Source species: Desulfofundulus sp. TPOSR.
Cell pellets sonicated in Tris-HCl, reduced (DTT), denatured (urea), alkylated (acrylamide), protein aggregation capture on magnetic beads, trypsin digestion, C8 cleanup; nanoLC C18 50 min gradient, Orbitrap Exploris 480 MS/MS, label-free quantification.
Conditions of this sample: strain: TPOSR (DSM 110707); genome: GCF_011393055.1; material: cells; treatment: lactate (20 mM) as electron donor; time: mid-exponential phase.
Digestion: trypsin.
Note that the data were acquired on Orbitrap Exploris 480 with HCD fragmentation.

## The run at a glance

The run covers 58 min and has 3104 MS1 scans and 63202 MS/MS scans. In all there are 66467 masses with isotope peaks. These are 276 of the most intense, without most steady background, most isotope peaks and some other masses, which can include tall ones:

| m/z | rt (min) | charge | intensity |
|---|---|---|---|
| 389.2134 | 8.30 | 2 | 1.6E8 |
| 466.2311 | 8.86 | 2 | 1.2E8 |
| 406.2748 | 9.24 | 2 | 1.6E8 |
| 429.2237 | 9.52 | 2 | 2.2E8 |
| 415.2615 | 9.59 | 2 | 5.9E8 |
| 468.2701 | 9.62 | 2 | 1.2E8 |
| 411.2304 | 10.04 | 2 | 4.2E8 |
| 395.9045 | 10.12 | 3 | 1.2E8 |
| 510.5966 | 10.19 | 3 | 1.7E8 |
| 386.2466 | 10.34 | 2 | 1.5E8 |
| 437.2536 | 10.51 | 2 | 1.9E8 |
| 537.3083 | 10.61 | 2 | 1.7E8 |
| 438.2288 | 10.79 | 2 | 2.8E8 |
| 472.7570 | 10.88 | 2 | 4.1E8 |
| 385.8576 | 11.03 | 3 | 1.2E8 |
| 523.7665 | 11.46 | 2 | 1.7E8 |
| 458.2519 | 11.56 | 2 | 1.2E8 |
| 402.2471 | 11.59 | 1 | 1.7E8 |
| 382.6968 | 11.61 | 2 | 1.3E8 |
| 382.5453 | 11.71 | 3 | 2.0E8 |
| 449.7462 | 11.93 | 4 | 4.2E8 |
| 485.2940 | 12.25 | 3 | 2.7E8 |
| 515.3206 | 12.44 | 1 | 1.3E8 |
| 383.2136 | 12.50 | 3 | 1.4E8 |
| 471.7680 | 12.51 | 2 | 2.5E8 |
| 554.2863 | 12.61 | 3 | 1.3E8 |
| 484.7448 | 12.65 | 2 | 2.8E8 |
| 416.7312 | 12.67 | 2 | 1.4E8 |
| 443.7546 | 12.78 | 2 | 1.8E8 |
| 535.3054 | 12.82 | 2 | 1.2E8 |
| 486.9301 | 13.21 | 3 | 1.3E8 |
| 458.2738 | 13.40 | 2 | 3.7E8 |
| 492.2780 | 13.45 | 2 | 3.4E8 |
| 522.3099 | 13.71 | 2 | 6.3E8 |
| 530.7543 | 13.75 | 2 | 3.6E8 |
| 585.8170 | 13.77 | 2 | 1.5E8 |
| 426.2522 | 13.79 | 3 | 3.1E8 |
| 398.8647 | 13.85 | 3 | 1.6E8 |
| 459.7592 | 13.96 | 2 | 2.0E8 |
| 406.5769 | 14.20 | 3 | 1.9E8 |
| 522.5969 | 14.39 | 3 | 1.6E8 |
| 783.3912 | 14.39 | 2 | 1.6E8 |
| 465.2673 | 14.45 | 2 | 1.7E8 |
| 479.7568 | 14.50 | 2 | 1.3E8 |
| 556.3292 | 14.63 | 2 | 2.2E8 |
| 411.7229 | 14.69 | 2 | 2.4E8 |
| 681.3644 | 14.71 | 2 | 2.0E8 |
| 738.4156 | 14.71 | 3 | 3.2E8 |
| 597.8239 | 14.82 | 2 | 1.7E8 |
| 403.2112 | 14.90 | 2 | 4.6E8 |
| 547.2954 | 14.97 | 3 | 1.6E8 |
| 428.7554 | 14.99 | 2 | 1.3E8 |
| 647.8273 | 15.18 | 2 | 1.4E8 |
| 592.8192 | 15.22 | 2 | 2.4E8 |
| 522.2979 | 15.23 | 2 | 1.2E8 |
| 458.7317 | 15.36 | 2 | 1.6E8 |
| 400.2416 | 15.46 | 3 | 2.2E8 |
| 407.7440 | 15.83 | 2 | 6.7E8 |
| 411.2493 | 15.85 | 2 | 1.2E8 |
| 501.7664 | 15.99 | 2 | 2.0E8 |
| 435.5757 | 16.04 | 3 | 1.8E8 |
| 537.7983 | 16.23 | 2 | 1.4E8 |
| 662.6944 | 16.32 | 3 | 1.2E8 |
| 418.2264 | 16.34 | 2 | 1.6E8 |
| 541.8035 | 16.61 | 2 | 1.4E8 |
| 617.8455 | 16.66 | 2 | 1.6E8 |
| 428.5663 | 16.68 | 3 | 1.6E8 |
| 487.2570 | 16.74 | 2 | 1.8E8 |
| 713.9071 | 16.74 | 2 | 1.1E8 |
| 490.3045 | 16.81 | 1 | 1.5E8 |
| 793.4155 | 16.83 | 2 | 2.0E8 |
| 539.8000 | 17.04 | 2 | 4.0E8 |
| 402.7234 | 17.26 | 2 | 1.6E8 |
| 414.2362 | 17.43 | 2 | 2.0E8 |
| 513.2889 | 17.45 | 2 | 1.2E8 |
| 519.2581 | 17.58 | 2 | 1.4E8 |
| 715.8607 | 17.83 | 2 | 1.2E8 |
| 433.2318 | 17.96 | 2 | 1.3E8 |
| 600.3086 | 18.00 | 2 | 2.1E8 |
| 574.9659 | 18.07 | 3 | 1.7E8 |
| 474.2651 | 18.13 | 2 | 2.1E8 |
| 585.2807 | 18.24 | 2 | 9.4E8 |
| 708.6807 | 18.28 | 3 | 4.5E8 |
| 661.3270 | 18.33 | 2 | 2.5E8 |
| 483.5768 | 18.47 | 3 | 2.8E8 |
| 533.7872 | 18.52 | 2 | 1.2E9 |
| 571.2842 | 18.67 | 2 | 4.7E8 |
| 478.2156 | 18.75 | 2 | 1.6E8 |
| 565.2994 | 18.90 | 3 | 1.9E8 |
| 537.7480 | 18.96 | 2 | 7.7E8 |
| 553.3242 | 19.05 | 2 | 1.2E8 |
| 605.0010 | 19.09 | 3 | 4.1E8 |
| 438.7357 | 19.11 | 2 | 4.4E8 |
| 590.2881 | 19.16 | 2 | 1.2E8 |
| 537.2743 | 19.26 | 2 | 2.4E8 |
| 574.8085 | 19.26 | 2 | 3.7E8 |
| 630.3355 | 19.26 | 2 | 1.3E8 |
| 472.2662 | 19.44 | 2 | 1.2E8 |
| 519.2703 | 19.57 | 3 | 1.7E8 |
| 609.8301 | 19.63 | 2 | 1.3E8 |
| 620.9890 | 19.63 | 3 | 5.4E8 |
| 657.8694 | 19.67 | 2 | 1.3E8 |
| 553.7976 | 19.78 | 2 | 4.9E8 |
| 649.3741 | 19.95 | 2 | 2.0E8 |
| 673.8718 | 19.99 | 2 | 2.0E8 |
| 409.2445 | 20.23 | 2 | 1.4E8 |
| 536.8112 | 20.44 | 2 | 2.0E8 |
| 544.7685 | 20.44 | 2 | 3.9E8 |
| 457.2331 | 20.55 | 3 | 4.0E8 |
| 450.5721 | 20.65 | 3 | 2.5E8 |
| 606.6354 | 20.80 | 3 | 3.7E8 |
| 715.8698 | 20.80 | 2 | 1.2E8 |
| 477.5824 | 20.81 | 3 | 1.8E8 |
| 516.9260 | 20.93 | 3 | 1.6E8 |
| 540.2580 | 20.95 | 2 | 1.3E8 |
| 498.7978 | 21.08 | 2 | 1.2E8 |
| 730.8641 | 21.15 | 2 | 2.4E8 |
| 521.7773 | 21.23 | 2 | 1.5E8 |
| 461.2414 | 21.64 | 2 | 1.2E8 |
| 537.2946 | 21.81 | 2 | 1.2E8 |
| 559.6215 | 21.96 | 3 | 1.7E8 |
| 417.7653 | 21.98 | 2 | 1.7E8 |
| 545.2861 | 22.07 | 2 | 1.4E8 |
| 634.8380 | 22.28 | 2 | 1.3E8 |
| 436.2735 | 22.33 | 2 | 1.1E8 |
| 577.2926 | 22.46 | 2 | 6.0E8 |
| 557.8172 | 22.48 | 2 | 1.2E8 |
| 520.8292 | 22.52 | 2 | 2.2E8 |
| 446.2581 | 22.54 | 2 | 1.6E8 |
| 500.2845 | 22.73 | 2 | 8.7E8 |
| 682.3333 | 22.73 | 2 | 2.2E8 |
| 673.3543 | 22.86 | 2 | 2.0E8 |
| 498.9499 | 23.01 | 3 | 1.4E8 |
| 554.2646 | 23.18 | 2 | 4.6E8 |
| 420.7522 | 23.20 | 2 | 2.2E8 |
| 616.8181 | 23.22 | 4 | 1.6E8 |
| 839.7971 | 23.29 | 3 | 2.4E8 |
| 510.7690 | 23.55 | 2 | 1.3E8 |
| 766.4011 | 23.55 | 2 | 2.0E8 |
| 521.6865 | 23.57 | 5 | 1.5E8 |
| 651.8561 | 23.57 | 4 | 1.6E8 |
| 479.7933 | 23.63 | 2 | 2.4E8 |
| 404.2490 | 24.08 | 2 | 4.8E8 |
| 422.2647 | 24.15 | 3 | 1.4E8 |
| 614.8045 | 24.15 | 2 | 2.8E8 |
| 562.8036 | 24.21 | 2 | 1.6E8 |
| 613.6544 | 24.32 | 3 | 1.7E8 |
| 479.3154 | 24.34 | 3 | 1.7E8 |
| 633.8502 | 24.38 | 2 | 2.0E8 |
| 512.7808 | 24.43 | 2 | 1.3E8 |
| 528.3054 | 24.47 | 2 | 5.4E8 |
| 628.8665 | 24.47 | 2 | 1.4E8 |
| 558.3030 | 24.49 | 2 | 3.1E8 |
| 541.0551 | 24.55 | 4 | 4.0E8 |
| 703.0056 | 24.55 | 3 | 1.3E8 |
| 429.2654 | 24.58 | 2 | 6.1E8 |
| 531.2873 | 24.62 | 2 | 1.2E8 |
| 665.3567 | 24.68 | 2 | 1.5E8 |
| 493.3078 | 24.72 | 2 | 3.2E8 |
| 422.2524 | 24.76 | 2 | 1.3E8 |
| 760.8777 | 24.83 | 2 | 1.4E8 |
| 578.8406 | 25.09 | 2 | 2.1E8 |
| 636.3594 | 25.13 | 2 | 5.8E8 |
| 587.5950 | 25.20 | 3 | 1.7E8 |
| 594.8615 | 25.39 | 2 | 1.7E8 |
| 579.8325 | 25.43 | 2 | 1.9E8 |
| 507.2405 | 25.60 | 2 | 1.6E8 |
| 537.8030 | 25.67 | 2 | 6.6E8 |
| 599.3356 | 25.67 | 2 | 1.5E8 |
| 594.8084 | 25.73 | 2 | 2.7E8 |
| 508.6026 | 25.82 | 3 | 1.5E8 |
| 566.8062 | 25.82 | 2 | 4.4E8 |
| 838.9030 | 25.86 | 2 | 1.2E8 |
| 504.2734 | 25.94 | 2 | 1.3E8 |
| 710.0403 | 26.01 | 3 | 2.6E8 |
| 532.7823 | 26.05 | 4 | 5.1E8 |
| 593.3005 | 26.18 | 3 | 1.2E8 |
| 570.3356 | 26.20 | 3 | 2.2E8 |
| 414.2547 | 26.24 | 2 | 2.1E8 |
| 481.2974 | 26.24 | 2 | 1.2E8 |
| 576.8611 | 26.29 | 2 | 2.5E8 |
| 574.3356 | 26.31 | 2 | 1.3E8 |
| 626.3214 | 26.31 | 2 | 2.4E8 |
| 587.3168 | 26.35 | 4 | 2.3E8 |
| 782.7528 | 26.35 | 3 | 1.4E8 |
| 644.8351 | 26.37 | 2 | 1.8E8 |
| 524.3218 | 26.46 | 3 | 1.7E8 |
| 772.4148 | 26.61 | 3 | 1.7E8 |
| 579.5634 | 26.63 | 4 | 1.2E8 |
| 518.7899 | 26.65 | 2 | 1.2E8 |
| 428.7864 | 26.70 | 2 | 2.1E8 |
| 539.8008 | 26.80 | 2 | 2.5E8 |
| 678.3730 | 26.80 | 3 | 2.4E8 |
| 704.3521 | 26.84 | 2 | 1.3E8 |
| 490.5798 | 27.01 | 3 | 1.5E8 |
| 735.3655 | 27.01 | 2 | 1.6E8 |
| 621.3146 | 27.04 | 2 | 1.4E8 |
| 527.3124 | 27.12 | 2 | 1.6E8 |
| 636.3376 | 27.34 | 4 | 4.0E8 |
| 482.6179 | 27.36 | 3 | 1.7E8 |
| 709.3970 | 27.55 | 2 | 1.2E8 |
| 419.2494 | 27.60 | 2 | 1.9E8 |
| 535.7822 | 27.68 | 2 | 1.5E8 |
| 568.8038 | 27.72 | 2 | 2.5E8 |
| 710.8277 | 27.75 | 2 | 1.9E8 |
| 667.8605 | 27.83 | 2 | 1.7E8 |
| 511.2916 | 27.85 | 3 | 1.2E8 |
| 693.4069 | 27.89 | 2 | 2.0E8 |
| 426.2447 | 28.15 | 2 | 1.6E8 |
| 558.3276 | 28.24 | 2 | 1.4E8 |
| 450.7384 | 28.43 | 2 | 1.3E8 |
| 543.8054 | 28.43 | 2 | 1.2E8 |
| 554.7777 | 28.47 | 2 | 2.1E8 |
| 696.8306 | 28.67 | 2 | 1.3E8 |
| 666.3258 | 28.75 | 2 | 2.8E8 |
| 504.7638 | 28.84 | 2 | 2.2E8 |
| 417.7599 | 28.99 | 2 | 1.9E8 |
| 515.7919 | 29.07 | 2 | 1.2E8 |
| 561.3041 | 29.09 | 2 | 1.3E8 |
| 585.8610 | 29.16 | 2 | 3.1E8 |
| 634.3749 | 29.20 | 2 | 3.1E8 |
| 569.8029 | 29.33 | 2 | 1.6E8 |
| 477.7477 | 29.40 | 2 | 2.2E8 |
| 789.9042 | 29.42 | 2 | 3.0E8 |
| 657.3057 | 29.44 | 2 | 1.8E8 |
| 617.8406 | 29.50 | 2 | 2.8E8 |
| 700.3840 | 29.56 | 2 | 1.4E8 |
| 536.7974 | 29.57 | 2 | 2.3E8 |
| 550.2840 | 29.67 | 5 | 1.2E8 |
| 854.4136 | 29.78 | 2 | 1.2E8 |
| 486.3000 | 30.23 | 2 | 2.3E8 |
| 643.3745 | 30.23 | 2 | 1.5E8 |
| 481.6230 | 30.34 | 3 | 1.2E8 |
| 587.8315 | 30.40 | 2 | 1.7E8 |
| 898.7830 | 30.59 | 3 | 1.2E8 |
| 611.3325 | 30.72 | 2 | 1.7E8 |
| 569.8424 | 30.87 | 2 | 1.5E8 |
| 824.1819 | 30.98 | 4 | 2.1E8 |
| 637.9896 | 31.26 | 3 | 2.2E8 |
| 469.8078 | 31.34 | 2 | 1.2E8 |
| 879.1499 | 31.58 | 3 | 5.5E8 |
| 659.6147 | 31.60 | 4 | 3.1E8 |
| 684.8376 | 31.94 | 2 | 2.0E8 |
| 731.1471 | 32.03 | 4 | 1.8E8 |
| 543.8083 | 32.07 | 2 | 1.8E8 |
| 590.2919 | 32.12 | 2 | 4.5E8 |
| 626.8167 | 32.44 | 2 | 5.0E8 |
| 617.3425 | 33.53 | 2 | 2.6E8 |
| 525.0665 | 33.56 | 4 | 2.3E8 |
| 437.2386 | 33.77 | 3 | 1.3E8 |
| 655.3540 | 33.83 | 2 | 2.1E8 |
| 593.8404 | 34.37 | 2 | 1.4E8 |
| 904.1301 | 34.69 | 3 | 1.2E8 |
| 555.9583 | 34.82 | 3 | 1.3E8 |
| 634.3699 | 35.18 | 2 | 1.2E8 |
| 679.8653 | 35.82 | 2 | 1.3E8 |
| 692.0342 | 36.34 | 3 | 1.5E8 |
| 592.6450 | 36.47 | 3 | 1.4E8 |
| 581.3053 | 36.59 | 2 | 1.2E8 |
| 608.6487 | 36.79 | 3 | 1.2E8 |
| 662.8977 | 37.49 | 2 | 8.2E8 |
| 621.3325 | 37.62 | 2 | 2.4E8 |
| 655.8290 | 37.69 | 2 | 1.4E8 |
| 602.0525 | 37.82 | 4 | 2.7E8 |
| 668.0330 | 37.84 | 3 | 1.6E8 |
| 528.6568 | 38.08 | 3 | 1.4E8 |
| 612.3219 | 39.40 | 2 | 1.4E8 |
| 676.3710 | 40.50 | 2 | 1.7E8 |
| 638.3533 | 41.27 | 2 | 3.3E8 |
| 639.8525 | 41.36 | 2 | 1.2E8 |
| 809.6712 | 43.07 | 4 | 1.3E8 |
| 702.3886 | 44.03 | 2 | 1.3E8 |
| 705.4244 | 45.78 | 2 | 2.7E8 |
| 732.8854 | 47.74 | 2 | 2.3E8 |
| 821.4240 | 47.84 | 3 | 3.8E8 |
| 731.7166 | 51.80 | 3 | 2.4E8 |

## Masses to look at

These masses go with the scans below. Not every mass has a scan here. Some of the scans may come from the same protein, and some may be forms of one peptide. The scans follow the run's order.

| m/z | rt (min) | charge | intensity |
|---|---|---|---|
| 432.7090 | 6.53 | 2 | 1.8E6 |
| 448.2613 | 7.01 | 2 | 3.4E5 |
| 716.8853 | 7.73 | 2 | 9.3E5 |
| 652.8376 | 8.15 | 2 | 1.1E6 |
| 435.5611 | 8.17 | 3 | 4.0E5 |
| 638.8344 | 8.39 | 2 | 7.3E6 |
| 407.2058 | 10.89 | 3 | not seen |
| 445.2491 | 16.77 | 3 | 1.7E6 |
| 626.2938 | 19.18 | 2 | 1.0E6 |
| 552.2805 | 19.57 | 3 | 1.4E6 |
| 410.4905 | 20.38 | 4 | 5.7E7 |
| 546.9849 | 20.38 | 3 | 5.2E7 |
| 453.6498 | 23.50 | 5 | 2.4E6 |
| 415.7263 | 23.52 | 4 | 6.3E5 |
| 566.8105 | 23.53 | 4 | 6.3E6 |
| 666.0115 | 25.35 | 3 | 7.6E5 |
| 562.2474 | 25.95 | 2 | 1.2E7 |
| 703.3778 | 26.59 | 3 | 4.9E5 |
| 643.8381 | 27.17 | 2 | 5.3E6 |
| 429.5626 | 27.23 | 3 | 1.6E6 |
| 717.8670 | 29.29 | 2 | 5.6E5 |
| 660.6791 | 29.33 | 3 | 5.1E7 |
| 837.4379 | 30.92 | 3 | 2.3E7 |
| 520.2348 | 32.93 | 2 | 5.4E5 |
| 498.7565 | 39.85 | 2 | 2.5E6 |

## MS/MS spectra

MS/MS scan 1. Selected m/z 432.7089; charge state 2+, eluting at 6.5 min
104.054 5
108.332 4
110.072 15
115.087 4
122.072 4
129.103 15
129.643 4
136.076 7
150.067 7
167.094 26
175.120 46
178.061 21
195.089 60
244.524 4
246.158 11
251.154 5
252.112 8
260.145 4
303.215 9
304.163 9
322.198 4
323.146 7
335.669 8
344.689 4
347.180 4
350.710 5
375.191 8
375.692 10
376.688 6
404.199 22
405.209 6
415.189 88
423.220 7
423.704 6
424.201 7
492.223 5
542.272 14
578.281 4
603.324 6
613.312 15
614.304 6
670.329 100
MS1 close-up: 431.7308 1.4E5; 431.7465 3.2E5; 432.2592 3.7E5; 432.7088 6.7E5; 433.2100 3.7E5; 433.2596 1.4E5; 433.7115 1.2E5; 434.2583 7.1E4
Interpretation: GHGAHTER
Estimated probability: 99%
What each peak is: 110.072 -> imm H | 167.094 -> a2 | 175.120 -> y1 | 195.089 -> b2 | 252.112 -> b3 | 304.163 -> y2 | 323.146 -> b4 | 335.669 -> y6(2+) | 404.199 -> y7(2+) | 405.209 -> y3 | 423.704 -> precursor-18(2+) | 424.201 -> precursor-17(2+) | 542.272 -> y4 | 613.312 -> y5 | 670.329 -> y6

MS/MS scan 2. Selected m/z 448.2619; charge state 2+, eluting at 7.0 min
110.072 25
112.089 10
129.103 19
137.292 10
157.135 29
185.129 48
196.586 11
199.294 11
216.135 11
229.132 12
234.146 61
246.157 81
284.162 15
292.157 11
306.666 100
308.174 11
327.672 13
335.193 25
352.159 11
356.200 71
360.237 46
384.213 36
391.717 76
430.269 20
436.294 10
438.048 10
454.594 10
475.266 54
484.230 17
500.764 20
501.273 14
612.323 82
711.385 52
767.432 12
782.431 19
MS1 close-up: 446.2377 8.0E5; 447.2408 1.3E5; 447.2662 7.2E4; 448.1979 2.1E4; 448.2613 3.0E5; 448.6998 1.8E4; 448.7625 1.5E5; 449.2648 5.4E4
Interpretation: LAVHDGRK
Estimated probability: 50%
Lower-ranked matches: IAVHDGRK [50%]
What each peak is (top candidate): 110.072 -> imm H | 112.089 -> imm R-17 | 129.103 -> y1-18 | 157.135 -> a2 | 185.129 -> b2 | 229.132 -> y4-18(2+) | 306.666 -> y5(2+) | 308.174 -> int AVH | 356.200 -> y6(2+) | 360.237 -> y3 | 391.717 -> y7(2+) | 475.266 -> y4 | 612.323 -> y5 | 782.431 -> y7

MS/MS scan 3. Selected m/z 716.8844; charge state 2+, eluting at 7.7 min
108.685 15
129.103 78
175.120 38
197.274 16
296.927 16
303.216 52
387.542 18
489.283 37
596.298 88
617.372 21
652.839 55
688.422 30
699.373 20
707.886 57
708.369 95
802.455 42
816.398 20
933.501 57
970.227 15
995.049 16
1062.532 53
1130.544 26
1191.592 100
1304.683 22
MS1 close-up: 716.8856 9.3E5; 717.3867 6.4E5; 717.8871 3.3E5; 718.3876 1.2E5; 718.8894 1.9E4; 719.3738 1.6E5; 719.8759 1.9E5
Interpretation: KIEEMNAKGEKR
Estimated probability: 99%
What each peak is: 175.120 -> y1 | 303.216 -> y2 | 489.283 -> y4 | 596.298 -> y10(2+) | 617.372 -> y5 | 652.839 -> y11(2+) | 688.422 -> y6 | 707.886 -> precursor-18(2+) | 708.369 -> precursor-17(2+) | 802.455 -> y7 | 816.398 -> b7 | 933.501 -> y8 | 1062.532 -> y9 | 1130.544 -> b10 | 1191.592 -> y10 | 1304.683 -> y11

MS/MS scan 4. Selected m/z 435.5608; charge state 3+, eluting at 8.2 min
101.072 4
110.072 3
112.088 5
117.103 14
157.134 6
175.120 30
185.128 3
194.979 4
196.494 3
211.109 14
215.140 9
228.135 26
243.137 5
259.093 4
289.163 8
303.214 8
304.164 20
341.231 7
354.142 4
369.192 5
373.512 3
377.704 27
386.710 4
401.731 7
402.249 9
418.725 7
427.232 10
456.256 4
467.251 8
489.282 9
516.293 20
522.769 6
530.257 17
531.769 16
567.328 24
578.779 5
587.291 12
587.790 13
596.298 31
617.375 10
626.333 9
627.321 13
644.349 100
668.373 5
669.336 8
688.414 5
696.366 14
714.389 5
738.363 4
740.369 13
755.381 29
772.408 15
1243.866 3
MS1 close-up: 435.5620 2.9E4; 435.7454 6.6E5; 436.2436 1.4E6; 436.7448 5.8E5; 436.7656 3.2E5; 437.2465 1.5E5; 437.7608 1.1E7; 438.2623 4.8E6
Relative to scan 3, this peptide measures about 128.09 Da lighter. The peaks in common include scan 3's y1, y2, y4, y5, y6 and y10(2+).
Interpretation: IEEMNAKGEKR
Estimated probability: 99%
What each peak is: 112.088 -> imm R-17 | 175.120 -> y1 | 215.140 -> a2 | 243.137 -> b2 | 303.214 -> y2 | 401.731 -> y7(2+) | 467.251 -> y8(2+) | 489.282 -> y4 | 522.769 -> y9-18(2+) | 531.769 -> y9(2+) | 587.291 -> y10-18(2+) | 587.790 -> y10-17(2+) | 596.298 -> y10(2+) | 617.375 -> y5 | 688.414 -> y6

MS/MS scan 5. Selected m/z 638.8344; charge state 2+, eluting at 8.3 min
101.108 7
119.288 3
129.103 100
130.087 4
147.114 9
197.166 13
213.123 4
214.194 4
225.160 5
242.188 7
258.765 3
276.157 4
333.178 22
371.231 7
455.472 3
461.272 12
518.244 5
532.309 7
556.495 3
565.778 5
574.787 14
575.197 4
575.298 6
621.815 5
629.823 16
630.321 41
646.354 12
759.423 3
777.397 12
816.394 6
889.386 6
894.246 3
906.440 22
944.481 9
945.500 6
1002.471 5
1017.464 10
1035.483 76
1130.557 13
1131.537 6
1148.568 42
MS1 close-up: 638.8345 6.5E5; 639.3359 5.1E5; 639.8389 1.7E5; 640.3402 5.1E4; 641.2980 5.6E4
Against scan 3, the neutral mass is about 156.10 Da lighter. Recurring here: scan 3's b7 and b10. Moved by the same mass: that scan's y2 to 147.114 (y1 here), y4 to 333.178 (y3 here), y5 to 461.272 (y4 here), y6 to 532.309 (y5 here), y7 to 646.354 (y6 here).
Interpretation: KIEEMNAKGEK
Estimated probability: 99%
What each peak is: 101.108 -> a1 | 129.103 -> y1-18 | 130.087 -> y1-17 | 147.114 -> y1 | 214.194 -> a2 | 225.160 -> b2-17 | 242.188 -> b2 | 276.157 -> y2 | 333.178 -> y3 | 371.231 -> b3 | 461.272 -> y4 | 518.244 -> y9(2+) | 532.309 -> y5 | 565.778 -> b10(2+) | 574.787 -> y10(2+) | 630.321 -> precursor-17(2+) | 646.354 -> y6 | 777.397 -> y7 | 816.394 -> b7 | 906.440 -> y8 | 1017.464 -> y9-18 | 1035.483 -> y9 | 1130.557 -> b10 | 1131.537 -> y10-17 | 1148.568 -> y10

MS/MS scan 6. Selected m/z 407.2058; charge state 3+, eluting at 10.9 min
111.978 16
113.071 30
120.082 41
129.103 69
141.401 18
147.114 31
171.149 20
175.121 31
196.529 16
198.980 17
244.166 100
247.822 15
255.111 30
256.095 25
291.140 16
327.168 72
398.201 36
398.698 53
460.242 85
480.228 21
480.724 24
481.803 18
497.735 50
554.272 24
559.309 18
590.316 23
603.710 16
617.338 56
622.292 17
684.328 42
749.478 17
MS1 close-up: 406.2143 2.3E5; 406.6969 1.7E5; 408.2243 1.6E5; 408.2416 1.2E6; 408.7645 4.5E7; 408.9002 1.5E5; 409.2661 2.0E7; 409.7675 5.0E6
Interpretation: no reliable match

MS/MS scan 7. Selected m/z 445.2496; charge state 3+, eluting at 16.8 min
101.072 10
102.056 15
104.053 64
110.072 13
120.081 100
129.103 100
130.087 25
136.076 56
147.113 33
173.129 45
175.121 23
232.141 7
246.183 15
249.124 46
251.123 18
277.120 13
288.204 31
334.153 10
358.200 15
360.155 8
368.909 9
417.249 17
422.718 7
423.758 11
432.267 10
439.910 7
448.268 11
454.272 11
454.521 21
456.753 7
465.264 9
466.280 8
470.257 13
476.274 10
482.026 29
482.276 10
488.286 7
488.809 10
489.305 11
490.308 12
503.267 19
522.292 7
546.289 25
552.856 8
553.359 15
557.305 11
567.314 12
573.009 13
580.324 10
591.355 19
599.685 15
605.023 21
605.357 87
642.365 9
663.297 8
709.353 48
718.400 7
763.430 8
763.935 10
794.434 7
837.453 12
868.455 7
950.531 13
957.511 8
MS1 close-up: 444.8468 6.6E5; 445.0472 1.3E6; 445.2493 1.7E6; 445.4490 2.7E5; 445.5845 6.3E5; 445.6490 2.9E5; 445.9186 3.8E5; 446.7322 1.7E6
Interpretation: SLKHNYTLMVK
Estimated probability: 99%
What each peak is: 104.053 -> imm M | 110.072 -> imm H | 129.103 -> y1-18 | 130.087 -> y1-17 | 136.076 -> imm Y | 147.113 -> y1 | 173.129 -> a2 | 246.183 -> y2 | 422.718 -> b7(2+) | 448.268 -> b4-18 | 466.280 -> b4 | 470.257 -> b8-18(2+) | 490.308 -> y4 | 503.267 -> y8(2+) | 567.314 -> y9(2+) | 580.324 -> b5 | 591.355 -> y5 | 868.455 -> y7 | 957.511 -> b8

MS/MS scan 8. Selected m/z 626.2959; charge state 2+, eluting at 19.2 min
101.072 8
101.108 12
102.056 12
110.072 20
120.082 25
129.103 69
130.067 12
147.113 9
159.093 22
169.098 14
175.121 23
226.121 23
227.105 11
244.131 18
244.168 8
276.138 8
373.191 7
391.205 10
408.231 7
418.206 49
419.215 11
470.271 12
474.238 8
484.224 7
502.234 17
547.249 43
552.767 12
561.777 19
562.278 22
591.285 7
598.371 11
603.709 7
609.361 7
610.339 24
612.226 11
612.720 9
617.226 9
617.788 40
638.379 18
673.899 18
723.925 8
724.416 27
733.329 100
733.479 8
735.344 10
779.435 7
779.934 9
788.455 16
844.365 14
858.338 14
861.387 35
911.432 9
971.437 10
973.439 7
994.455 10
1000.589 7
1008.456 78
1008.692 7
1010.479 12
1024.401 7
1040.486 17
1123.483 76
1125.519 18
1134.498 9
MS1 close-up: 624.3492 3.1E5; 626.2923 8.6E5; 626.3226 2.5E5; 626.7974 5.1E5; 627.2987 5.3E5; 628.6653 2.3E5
Interpretation: KDFQWEGGRE
Estimated probability: 99%
What each peak is: 101.072 -> imm Q | 101.108 -> a1 | 102.056 -> imm E | 120.082 -> imm F | 159.093 -> imm W | 226.121 -> b2-18 | 227.105 -> b2-17 | 244.131 -> b2 | 373.191 -> b3-18 | 418.206 -> y4 | 502.234 -> b4-17 | 547.249 -> y5 | 552.767 -> b9(2+) | 617.788 -> precursor-17(2+) | 733.329 -> y6 | 844.365 -> y7-17 | 861.387 -> y7 | 1008.456 -> y8 | 1123.483 -> y9

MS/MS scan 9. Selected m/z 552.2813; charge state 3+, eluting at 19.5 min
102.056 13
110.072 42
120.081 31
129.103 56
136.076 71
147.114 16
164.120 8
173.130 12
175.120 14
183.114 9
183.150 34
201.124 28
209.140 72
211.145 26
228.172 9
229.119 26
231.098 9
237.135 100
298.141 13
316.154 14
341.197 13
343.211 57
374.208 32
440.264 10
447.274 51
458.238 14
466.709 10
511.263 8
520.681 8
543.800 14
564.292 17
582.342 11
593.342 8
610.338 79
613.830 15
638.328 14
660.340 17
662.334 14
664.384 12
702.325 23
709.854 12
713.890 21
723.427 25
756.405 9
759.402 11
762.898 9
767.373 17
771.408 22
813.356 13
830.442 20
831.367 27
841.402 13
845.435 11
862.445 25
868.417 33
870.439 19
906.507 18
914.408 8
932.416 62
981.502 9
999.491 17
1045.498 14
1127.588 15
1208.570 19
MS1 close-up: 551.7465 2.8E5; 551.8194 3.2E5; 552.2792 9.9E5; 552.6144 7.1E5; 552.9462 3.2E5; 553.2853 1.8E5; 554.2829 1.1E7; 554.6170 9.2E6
Interpretation: HVPIYITEDM[Oxidation]VGHK
Estimated probability: 99%
What each peak is: 102.056 -> imm E | 110.072 -> imm H | 129.103 -> y1-18 | 136.076 -> imm Y | 147.114 -> y1 | 183.150 -> int PI-28 | 209.140 -> a2 | 211.145 -> int PI | 231.098 -> int TE | 237.135 -> b2 | 341.197 -> y3 | 374.208 -> int PIY | 440.264 -> y4 | 447.274 -> b4 | 466.709 -> y8(2+) | 582.342 -> a5 | 610.338 -> b5 | 638.328 -> y6-64 | 702.325 -> y6 | 709.854 -> y12(2+) | 723.427 -> b6 | 767.373 -> y7-64 | 813.356 -> y7-18 | 831.367 -> y7 | 868.417 -> y8-64 | 914.408 -> y8-18 | 932.416 -> y8 | 981.502 -> y9-64 | 1045.498 -> y9 | 1208.570 -> y10
Likely co-fragmented peptide: IDSIVKENGQIDPAR [z=3] - 175.120 -> y1 | 229.119 -> b2 | 316.154 -> b3 | 343.211 -> y3 | 458.238 -> y4 | 756.405 -> y7 | 999.491 -> y9 | 1127.588 -> y10

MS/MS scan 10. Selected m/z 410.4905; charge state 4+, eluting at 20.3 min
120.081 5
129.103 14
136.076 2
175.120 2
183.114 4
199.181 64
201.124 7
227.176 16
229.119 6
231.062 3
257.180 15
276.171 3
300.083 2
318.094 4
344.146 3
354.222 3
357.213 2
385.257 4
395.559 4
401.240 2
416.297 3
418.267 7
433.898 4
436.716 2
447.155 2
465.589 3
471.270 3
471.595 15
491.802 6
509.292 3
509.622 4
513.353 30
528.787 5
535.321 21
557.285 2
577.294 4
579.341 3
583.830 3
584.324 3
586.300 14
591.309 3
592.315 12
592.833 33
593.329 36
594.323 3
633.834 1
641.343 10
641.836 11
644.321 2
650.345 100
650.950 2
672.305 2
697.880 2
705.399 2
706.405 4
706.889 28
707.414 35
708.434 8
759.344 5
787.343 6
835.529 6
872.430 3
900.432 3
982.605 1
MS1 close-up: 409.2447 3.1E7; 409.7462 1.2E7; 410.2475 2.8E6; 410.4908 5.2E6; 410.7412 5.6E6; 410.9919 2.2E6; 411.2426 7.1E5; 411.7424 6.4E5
Interpretation: ILLDDSFKGHPLRK
Estimated probability: 99%
What each peak is: 120.081 -> imm F | 129.103 -> y1-18 | 199.181 -> a2 | 201.124 -> int LD-28 | 227.176 -> b2 | 229.119 -> int LD | 231.062 -> int DD | 257.180 -> y4(2+) | 276.171 -> int FK | 300.083 -> int DDS-18 | 318.094 -> int DDS | 344.146 -> int LDD | 354.222 -> y6(2+) | 357.213 -> y9(3+) | 395.559 -> y10(3+) | 416.297 -> y3 | 418.267 -> y7(2+) | 433.898 -> y11(3+) | 471.595 -> y12(3+) | 491.802 -> y8(2+) | 509.292 -> y13(3+) | 509.622 -> y13(3+) M+1 | 513.353 -> y4 | 535.321 -> y9(2+) | 583.830 -> y10-18(2+) | 584.324 -> y10-17(2+) | 592.833 -> y10(2+) | 593.329 -> y10(2+) M+1 | 641.343 -> y11-18(2+) | 641.836 -> y11-17(2+) | 650.345 -> y11(2+) | 697.880 -> y12-18(2+) | 706.889 -> y12(2+) | 835.529 -> y7 | 982.605 -> y8

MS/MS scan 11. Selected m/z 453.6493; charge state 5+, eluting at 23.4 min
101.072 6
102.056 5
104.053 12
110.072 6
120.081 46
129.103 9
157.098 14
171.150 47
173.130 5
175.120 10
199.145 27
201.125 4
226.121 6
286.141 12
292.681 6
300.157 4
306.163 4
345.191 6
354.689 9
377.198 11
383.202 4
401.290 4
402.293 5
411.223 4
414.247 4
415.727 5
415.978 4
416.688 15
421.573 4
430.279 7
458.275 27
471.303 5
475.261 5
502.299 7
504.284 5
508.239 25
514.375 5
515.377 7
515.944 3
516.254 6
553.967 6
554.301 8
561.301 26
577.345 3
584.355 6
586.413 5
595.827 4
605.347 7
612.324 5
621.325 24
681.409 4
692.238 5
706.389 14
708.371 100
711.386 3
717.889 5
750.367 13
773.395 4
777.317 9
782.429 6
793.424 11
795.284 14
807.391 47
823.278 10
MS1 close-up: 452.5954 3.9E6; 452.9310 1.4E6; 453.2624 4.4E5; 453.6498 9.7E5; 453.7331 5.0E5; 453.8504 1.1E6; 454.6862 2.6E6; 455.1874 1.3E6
Interpretation: RSTIFPQMIGHTLAVHDGRK
Estimated probability: 45%
Lower-ranked matches: RSTIFPQMIGHTIAVHDGRK [45%]
What each peak is (top candidate): 101.072 -> imm Q | 104.053 -> imm M | 110.072 -> imm H | 120.081 -> imm F | 129.103 -> y1-18 | 345.191 -> b3 | 383.202 -> y7-17(2+) | 415.727 -> b7(2+) | 430.279 -> a4 | 458.275 -> b4 | 475.261 -> y4 | 553.967 -> y15(3+) | 554.301 -> y15(3+) M+1 | 577.345 -> a5 | 595.827 -> y11(2+) | 605.347 -> b5 | 612.324 -> y5 | 711.386 -> y6 | 717.889 -> y13(2+) | 773.395 -> y14-17(2+) | 782.429 -> y7
Likely co-fragmented peptide: VGELMAMR [z=2] - 157.098 -> b2 | 175.120 -> y1 | 286.141 -> b3 | 306.163 -> y2 | 377.198 -> y3 | 508.239 -> y4 | 621.325 -> y5 | 750.367 -> y6 | 807.391 -> y7

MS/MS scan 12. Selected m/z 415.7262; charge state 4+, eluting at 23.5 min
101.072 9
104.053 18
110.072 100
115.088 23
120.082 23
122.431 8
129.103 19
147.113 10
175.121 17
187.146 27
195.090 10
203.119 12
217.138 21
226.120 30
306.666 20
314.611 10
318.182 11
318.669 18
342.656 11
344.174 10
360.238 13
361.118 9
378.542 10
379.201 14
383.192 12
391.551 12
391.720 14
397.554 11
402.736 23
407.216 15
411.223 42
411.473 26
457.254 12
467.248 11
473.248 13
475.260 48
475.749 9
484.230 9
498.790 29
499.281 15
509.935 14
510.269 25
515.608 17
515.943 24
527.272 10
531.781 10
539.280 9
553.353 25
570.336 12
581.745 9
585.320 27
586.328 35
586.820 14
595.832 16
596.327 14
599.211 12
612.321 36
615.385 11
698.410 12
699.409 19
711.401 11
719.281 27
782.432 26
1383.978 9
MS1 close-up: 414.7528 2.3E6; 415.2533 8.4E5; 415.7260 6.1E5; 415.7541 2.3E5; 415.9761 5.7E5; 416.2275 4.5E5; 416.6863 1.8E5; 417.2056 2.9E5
Interpretation: PQMIGHTLAVHDGRK
Estimated probability: 50%
Lower-ranked matches: PQMIGHTIAVHDGRK [50%]
What each peak is (top candidate): 101.072 -> imm Q | 104.053 -> imm M | 110.072 -> imm H | 129.103 -> y1-18 | 147.113 -> y1 | 195.090 -> int GH | 226.120 -> b2 | 306.666 -> y5(2+) | 360.238 -> y3 | 378.542 -> y10(3+) | 383.192 -> b7(2+) | 391.720 -> y7(2+) | 397.554 -> y11(3+) | 411.223 -> precursor-18(4+) | 411.473 -> precursor-17(4+) | 457.254 -> y4-18 | 475.260 -> y4 | 498.790 -> y9(2+) | 527.272 -> b5 | 586.820 -> y11-18(2+) | 595.832 -> y11(2+) | 612.321 -> y5 | 711.401 -> y6 | 782.432 -> y7

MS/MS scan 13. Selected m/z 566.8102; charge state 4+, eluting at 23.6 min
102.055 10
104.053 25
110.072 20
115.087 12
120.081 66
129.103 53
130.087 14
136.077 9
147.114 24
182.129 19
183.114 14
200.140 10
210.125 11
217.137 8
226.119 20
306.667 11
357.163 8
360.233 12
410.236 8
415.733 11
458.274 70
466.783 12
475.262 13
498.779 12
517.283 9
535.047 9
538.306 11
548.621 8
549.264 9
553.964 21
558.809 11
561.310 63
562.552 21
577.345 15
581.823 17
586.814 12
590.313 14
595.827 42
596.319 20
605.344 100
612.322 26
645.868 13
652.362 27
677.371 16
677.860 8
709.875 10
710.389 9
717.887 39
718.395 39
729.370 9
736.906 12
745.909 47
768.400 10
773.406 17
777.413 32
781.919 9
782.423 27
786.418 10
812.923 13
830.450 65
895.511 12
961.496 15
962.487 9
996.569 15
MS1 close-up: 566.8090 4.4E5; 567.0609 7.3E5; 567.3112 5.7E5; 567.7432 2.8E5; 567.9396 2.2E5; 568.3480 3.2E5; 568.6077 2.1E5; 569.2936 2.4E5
Interpretation: RSTIFPQMIGHTLAVHDGRK
Estimated probability: 50%
Lower-ranked matches: RSTIFPQMIGHTIAVHDGRK [50%]
What each peak is (top candidate): 104.053 -> imm M | 110.072 -> imm H | 120.081 -> imm F | 129.103 -> y1-18 | 130.087 -> y1-17 | 147.114 -> y1 | 226.119 -> int PQ | 306.667 -> y5(2+) | 360.233 -> y3 | 415.733 -> b7(2+) | 458.274 -> b4 | 475.262 -> y4 | 498.779 -> y9(2+) | 553.964 -> y15(3+) | 558.809 -> y10-17(2+) | 562.552 -> precursor-17(4+) | 577.345 -> a5 | 586.814 -> y11-18(2+) | 595.827 -> y11(2+) | 605.344 -> b5 | 612.322 -> y5 | 652.362 -> y12(2+) | 717.887 -> y13(2+) | 718.395 -> y13(2+) M+1 | 768.400 -> b14-18(2+) | 773.406 -> y14-17(2+) | 777.413 -> b14(2+) | 781.919 -> y14(2+) | 782.423 -> y7 | 830.450 -> b7 | 895.511 -> y8 | 961.496 -> b8 | 996.569 -> y9

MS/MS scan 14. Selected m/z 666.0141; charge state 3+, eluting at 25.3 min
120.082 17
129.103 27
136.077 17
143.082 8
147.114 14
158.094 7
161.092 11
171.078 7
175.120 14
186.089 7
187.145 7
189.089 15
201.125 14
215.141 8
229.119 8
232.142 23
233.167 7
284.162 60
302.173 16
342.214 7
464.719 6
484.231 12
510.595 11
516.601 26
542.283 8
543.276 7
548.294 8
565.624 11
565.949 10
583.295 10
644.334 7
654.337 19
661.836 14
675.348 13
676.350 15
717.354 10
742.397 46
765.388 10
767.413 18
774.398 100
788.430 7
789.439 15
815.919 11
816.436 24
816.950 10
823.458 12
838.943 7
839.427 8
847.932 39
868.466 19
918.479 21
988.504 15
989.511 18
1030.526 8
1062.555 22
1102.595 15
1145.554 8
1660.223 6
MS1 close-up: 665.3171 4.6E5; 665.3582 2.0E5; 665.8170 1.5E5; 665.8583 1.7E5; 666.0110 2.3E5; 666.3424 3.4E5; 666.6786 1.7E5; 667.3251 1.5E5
Interpretation: STIFPQM[Oxidation]IGHTLAVHDGR
Estimated probability: 45%
Lower-ranked matches: STIFPQM[Oxidation]IGHTIAVHDGR [45%]
What each peak is (top candidate): 120.082 -> imm F | 158.094 -> y1-17 | 161.092 -> a2 | 171.078 -> b2-18 | 175.120 -> y1 | 187.145 -> int TI-28 | 189.089 -> b2 | 215.141 -> int TI | 232.142 -> y2 | 284.162 -> b3-18 | 302.173 -> b3 | 484.231 -> y4 | 565.624 -> y15(3+) | 583.295 -> y5 | 654.337 -> y6 | 661.836 -> y12(2+) | 717.354 -> y13-17(2+) | 742.397 -> y14-64(2+) | 765.388 -> y14-18(2+) | 767.413 -> y7 | 774.398 -> y14(2+) | 816.436 -> b15-18(2+) | 839.427 -> y15-17(2+) | 847.932 -> y15(2+) | 868.466 -> y8 | 988.504 -> y9-17 | 1062.555 -> y10

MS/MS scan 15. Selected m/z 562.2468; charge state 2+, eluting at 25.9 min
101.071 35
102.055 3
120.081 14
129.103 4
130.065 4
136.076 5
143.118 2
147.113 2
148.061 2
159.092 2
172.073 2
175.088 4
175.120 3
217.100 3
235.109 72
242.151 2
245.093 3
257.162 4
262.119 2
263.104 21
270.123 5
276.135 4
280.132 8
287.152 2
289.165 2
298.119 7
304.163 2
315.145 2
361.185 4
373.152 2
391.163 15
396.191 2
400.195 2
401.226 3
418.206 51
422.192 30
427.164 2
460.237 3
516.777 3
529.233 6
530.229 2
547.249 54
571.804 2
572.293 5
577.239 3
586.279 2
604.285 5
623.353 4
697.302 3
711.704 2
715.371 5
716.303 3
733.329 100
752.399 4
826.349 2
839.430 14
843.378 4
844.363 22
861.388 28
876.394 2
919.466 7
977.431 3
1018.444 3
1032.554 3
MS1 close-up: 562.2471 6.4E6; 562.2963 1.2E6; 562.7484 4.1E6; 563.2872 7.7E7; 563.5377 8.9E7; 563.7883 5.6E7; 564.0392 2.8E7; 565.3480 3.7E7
Compared with scan 8, the neutral mass is about 128.10 Da lighter. The peaks in common include scan 8's y4, y5, y6 and y7.
Interpretation: DFQWEGGRE
Estimated probability: 99%
What each peak is: 101.071 -> imm Q | 102.055 -> imm E | 120.081 -> imm F | 148.061 -> y1 | 159.092 -> imm W | 235.109 -> a2 | 245.093 -> b2-18 | 263.104 -> b2 | 276.135 -> int FQ | 287.152 -> int QW-28 | 304.163 -> y2 | 315.145 -> int QW | 361.185 -> y3 | 373.152 -> b3-18 | 391.163 -> b3 | 400.195 -> y4-18 | 418.206 -> y4 | 422.192 -> y7-18(2+) | 529.233 -> y5-18 | 547.249 -> y5 | 577.239 -> b4 | 716.303 -> y6-17 | 733.329 -> y6 | 843.378 -> y7-18 | 844.363 -> y7-17 | 861.388 -> y7
Likely co-fragmented peptide: GGGLSETFTVR [z=2] - 172.073 -> b3 | 175.120 -> y1 | 623.353 -> y5 | 752.399 -> y6 | 839.430 -> y7

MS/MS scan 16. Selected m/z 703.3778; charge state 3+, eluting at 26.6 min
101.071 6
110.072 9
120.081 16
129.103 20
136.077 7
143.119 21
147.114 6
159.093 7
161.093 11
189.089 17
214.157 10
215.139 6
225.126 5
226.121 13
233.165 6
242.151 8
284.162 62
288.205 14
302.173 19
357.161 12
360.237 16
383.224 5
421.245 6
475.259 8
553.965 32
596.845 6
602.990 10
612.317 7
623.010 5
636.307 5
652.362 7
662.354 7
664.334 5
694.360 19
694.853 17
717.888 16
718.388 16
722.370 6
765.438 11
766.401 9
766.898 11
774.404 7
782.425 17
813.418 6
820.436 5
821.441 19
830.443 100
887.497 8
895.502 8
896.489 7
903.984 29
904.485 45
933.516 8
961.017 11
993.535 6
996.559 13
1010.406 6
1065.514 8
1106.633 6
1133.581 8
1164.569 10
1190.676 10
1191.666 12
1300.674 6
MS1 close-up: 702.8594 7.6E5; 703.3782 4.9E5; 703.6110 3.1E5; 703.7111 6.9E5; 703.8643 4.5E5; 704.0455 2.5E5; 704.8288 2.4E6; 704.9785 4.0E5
Interpretation: STIFPQMIGHTLAVHDGRK
Estimated probability: 50%
Lower-ranked matches: STIFPQMIGHTIAVHDGRK [50%]
What each peak is (top candidate): 101.071 -> imm Q | 110.072 -> imm H | 120.081 -> imm F | 129.103 -> y1-18 | 147.114 -> y1 | 161.093 -> a2 | 189.089 -> b2 | 215.139 -> int TI | 226.121 -> int PQ | 284.162 -> b3-18 | 302.173 -> b3 | 357.161 -> int PQM | 360.237 -> y3 | 475.259 -> y4 | 602.990 -> y16(3+) | 612.317 -> y5 | 652.362 -> y12(2+) | 694.360 -> y6-17 | 717.888 -> y13(2+) | 718.388 -> y13(2+) M+1 | 782.425 -> y7 | 821.441 -> y15-18(2+) | 830.443 -> y15(2+) | 895.502 -> y8 | 903.984 -> y16(2+) | 904.485 -> y16(2+) M+1 | 996.559 -> y9

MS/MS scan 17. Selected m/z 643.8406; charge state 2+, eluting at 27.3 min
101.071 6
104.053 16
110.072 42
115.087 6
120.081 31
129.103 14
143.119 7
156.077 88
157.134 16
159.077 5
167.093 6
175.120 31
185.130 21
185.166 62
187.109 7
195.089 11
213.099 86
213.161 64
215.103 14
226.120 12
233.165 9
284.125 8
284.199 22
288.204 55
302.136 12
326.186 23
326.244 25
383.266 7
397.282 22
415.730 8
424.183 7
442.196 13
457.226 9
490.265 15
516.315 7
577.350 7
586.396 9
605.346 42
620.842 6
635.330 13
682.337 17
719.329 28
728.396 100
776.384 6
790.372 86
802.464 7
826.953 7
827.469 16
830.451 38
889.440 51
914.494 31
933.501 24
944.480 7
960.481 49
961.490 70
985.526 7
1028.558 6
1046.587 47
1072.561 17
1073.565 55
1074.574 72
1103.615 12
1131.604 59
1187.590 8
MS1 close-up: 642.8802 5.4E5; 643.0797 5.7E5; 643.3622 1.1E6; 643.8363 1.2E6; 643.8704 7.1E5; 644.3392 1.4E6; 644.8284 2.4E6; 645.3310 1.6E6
Interpretation: RSTIFPQMIGH
Estimated probability: 99%
What each peak is: 101.071 -> imm Q | 104.053 -> imm M | 110.072 -> imm H | 120.081 -> imm F | 156.077 -> y1 | 195.089 -> y2-18 | 213.099 -> y2 | 326.186 -> y3 | 415.730 -> b7(2+) | 457.226 -> y4 | 577.350 -> a5 | 605.346 -> b5 | 635.330 -> precursor-17(2+) | 682.337 -> y6 | 802.464 -> a7 | 830.451 -> b7 | 933.501 -> a8 | 944.480 -> b8-17 | 961.490 -> b8 | 1046.587 -> a9 | 1074.574 -> b9 | 1103.615 -> a10 | 1131.604 -> b10

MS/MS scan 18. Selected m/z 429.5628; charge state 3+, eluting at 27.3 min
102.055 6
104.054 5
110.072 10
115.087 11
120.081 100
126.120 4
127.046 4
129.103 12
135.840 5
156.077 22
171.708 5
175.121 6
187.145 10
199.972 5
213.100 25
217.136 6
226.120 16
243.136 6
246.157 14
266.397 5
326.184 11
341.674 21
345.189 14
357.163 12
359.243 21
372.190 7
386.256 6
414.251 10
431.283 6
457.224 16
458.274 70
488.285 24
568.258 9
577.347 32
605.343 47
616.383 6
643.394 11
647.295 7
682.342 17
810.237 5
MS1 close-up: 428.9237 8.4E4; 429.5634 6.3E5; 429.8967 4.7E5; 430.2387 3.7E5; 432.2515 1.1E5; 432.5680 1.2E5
Same neutral mass as scan 17, at another charge and at about the same time. Recurring here: scan 17's b5, y1, y2, y3, y4 and y6.
Interpretation: RSTIFPQMIGH
Estimated probability: 99%
What each peak is: 104.054 -> imm M | 110.072 -> imm H | 120.081 -> imm F | 156.077 -> y1 | 213.100 -> y2 | 226.120 -> int PQ | 326.184 -> y3 | 341.674 -> y6(2+) | 345.189 -> b3 | 357.163 -> int PQM | 457.224 -> y4 | 458.274 -> b4 | 568.258 -> y5-17 | 577.347 -> a5 | 605.343 -> b5 | 682.342 -> y6

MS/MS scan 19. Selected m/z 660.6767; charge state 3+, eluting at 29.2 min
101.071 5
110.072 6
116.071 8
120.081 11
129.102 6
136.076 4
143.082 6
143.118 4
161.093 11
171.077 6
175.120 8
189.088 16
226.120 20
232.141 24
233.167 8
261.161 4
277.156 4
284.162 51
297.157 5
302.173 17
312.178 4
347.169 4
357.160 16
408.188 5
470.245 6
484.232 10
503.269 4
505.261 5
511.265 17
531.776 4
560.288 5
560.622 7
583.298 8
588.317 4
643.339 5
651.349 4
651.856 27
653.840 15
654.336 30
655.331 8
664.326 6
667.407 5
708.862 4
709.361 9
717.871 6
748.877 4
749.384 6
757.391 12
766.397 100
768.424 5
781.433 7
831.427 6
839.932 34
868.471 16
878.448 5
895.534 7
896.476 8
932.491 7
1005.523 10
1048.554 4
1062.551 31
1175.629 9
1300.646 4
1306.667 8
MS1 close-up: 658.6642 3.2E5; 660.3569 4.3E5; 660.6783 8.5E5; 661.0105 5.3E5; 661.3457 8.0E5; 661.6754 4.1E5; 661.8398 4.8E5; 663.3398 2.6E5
Interpretation: STIFPQMIGHTLAVHDGR
Estimated probability: 50%
Lower-ranked matches: STIFPQMIGHTIAVHDGR [50%]
What each peak is (top candidate): 101.071 -> imm Q | 110.072 -> imm H | 120.081 -> imm F | 161.093 -> a2 | 171.077 -> b2-18 | 175.120 -> y1 | 189.088 -> b2 | 226.120 -> int PQ | 232.141 -> y2 | 233.167 -> int IF-28 | 261.161 -> int IF | 284.162 -> b3-18 | 302.173 -> b3 | 347.169 -> y3 | 357.160 -> int PQM | 470.245 -> int PQMI | 484.232 -> y4 | 503.269 -> y9(2+) | 531.776 -> y10(2+) | 560.288 -> y15(3+) | 560.622 -> y15(3+) M+1 | 583.298 -> y5 | 588.317 -> y11(2+) | 653.840 -> y12(2+) | 654.336 -> y6 | 655.331 -> b12-17(2+) | 664.326 -> int PQMIGH | 708.862 -> y13-18(2+) | 709.361 -> y13-17(2+) | 717.871 -> y13(2+) | 757.391 -> y14-18(2+) | 766.397 -> y14(2+) | 831.427 -> y15-17(2+) | 839.932 -> y15(2+) | 868.471 -> y8 | 896.476 -> y16(2+) | 1005.523 -> y9 | 1062.551 -> y10 | 1175.629 -> y11 | 1306.667 -> y12

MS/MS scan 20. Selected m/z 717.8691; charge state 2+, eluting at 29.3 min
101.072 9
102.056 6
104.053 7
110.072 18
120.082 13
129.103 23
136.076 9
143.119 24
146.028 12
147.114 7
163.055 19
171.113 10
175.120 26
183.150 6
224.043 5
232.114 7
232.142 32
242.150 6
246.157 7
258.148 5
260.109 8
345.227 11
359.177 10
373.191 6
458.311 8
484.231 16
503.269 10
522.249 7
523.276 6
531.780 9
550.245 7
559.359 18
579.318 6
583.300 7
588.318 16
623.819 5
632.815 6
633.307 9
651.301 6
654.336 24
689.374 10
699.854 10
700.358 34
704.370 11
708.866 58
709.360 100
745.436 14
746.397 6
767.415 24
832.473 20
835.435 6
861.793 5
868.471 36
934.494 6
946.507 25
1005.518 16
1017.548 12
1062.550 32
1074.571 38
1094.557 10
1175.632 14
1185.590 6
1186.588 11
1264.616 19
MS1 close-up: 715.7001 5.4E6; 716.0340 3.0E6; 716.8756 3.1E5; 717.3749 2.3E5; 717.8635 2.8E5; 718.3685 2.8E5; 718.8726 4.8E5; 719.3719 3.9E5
Interpretation: QMIGHTLAVHDGR
Estimated probability: 50%
Lower-ranked matches: QMIGHTIAVHDGR [50%]
What each peak is (top candidate): 101.072 -> a1 | 104.053 -> imm M | 110.072 -> imm H | 143.119 -> int IG-28 | 171.113 -> int IG | 175.120 -> y1 | 232.114 -> a2 | 232.142 -> y2 | 260.109 -> b2 | 373.191 -> b3 | 484.231 -> y4 | 503.269 -> y9(2+) | 523.276 -> y10-17(2+) | 531.780 -> y10(2+) | 550.245 -> b5-17 | 579.318 -> y11-18(2+) | 583.300 -> y5 | 588.318 -> y11(2+) | 651.301 -> b6-17 | 654.336 -> y6 | 708.866 -> precursor-18(2+) | 709.360 -> precursor-17(2+) | 767.415 -> y7 | 868.471 -> y8 | 934.494 -> b9-17 | 1005.518 -> y9 | 1062.550 -> y10 | 1175.632 -> y11 | 1185.590 -> b11-18 | 1186.588 -> b11-17

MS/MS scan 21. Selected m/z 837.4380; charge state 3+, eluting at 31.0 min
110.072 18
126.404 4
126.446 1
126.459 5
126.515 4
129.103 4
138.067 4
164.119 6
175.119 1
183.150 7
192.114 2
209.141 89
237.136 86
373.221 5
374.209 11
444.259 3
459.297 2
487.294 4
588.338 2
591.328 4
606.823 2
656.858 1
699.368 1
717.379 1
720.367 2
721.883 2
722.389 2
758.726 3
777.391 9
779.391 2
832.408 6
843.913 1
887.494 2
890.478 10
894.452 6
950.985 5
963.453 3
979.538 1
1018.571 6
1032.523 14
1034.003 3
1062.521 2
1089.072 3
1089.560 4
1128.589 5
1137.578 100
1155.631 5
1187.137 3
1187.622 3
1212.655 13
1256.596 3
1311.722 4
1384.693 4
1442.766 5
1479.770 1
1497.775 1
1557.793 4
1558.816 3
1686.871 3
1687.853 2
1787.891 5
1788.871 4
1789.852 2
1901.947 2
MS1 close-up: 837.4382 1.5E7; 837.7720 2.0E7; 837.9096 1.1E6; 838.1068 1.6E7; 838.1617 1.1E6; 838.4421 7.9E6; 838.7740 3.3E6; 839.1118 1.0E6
Compared with scan 9, the neutral mass is about 855.47 Da heavier. Shared peaks include scan 9's b2. Moved by the same mass, divided by the ion's charge: that scan's y6 to 1557.793 (y14 here), y8 to 1787.891 (y16 here), y8(2+) to 894.452 (y16(2+) here), y12(2+) to 1137.578 (y20(2+) here).
Interpretation: HVPIYITEDMVGHKLGEFAPTR
Estimated probability: 99%
What each peak is: 110.072 -> imm H | 175.119 -> y1 | 209.141 -> a2 | 237.136 -> b2 | 373.221 -> y3 | 374.209 -> int PIY | 444.259 -> y4 | 487.294 -> int PIYI | 588.338 -> int PIYIT | 591.328 -> y5 | 606.823 -> y11(2+) | 720.367 -> y6 | 721.883 -> y13(2+) | 722.389 -> y13(2+) M+1 | 758.726 -> y20(3+) | 777.391 -> y7 | 779.391 -> y14(2+) | 843.913 -> y15(2+) | 890.478 -> y8 | 894.452 -> y16(2+) | 950.985 -> y17(2+) | 1018.571 -> y9 | 1032.523 -> y18(2+) | 1089.072 -> y19(2+) | 1128.589 -> y20-18(2+) | 1137.578 -> y20(2+) | 1155.631 -> y10 | 1187.137 -> y21(2+) | 1212.655 -> y11 | 1311.722 -> y12 | 1442.766 -> y13 | 1557.793 -> y14 | 1787.891 -> y16 | 1901.947 -> b17-18

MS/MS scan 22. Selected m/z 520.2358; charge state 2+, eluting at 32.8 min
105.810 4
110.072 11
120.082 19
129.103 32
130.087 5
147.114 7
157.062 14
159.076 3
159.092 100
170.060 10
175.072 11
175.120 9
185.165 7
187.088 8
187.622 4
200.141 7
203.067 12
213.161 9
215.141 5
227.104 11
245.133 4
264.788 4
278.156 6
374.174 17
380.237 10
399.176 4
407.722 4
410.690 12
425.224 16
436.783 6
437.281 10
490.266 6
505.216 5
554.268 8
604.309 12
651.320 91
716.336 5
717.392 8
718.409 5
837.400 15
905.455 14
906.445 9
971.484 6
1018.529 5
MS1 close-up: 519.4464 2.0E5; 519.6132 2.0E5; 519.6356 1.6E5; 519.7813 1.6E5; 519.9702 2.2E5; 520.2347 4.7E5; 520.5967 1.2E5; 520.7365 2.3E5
Interpretation: SDWPEFMK
Estimated probability: 99%
What each peak is: 120.082 -> imm F | 129.103 -> y1-18 | 130.087 -> y1-17 | 147.114 -> y1 | 159.092 -> imm W | 175.072 -> a2 | 203.067 -> b2 | 227.104 -> int PE | 278.156 -> y2 | 374.174 -> int PEF | 410.690 -> y6-17(2+) | 425.224 -> y3 | 505.216 -> int PEFM | 554.268 -> y4 | 651.320 -> y5 | 837.400 -> y6

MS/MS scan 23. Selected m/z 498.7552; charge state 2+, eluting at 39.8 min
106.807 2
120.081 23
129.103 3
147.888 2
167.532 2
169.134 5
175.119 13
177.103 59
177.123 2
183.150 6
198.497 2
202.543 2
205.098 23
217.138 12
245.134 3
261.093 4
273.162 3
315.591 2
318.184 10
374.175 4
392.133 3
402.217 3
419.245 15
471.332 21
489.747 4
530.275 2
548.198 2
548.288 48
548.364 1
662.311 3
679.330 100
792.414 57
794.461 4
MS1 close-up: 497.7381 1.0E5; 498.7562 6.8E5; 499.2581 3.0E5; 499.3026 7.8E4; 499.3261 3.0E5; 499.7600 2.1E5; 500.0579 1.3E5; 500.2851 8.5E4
Interpretation: GFLMEMLR
Estimated probability: 99%
What each peak is: 120.081 -> imm F | 175.119 -> y1 | 177.103 -> a2 | 205.098 -> b2 | 217.138 -> int LM-28 | 245.134 -> int LM | 261.093 -> int ME | 318.184 -> b3 | 374.175 -> int LME | 392.133 -> int MEM | 402.217 -> y3-17 | 419.245 -> y3 | 489.747 -> precursor-18(2+) | 530.275 -> y4-18 | 548.288 -> y4 | 679.330 -> y5 | 792.414 -> y6

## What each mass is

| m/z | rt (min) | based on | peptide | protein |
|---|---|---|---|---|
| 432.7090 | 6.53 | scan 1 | GHGAHTER | rpsS |
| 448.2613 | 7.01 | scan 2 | LAVHDGRK (I or L uncertain) | rpsS |
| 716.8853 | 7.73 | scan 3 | KIEEMNAKGEKR | rpsS |
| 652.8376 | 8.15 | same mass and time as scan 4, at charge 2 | IEEMNAKGEKR | rpsS |
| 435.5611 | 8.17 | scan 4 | IEEMNAKGEKR | rpsS |
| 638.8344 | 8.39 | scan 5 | KIEEMNAKGEK | rpsS |
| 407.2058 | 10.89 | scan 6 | not assigned | - |
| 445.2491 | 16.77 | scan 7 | SLKHNYTLMVK | NADH-quinone oxidoreductase subunit C (A0A1M6KVJ9) |
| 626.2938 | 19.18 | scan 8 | KDFQWEGGRE | NADH-quinone oxidoreductase subunit C (A0A1M6KVJ9) |
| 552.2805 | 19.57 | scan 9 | HVPIYITEDM[Oxidation]VGHK | rpsS |
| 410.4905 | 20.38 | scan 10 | ILLDDSFKGHPLRK | NADH-quinone oxidoreductase subunit C (A0A1M6KVJ9) |
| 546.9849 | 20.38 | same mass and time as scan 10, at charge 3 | ILLDDSFKGHPLRK | NADH-quinone oxidoreductase subunit C (A0A1M6KVJ9) |
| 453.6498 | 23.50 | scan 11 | RSTIFPQMIGHTLAVHDGRK (I or L uncertain) | rpsS |
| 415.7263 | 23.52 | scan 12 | PQMIGHTLAVHDGRK (I or L uncertain) | rpsS |
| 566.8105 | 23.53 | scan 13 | RSTIFPQMIGHTLAVHDGRK (I or L uncertain) | rpsS |
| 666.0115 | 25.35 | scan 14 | STIFPQM[Oxidation]IGHTLAVHDGR (I or L uncertain) | rpsS |
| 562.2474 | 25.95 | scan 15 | DFQWEGGRE | NADH-quinone oxidoreductase subunit C (A0A1M6KVJ9) |
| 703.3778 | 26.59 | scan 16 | STIFPQMIGHTLAVHDGRK (I or L uncertain) | rpsS |
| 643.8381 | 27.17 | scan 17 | RSTIFPQMIGH | rpsS |
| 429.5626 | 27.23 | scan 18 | RSTIFPQMIGH | rpsS |
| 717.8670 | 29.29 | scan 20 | QMIGHTLAVHDGR (I or L uncertain) | rpsS |
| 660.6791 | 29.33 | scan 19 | STIFPQMIGHTLAVHDGR (I or L uncertain) | rpsS |
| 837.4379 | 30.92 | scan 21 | HVPIYITEDMVGHKLGEFAPTR | rpsS |
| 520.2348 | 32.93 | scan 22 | SDWPEFMK | dTDP-4-dehydrorhamnose 3,5-epimerase (A0A6N7IN45) |
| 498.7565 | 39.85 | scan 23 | GFLMEMLR | a variant or close relative of dTDP-4-dehydrorhamnose 3,5-epimerase (A0A6N7IN45) |

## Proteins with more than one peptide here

- Scans 1, 2, 3, 4, 5, 9, 11, 12, 13, 14, 16, 17, 18, 19, 20 and 21: 13 peptides of Small ribosomal subunit protein uS19 (rpsS, A0A1M6G877, Desulfofundulus thermosubterraneus). These scans cover residues 18-29, 37-78 and 82-89 of its 94 residues.
- Scans 7, 8, 10 and 15: 4 peptides of NADH-quinone oxidoreductase subunit C (SAMN02745219_02981, A0A1M6KVJ9, Desulfofundulus thermosubterraneus). These scans cover residues 74-84 and 130-152 of its 152 residues.
- Scans 22 and 23: 2 peptides of dTDP-4-dehydrorhamnose 3,5-epimerase (GFC01_03820, A0A6N7IN45, Desulfofundulus thermobenzoicus) or of its close relatives.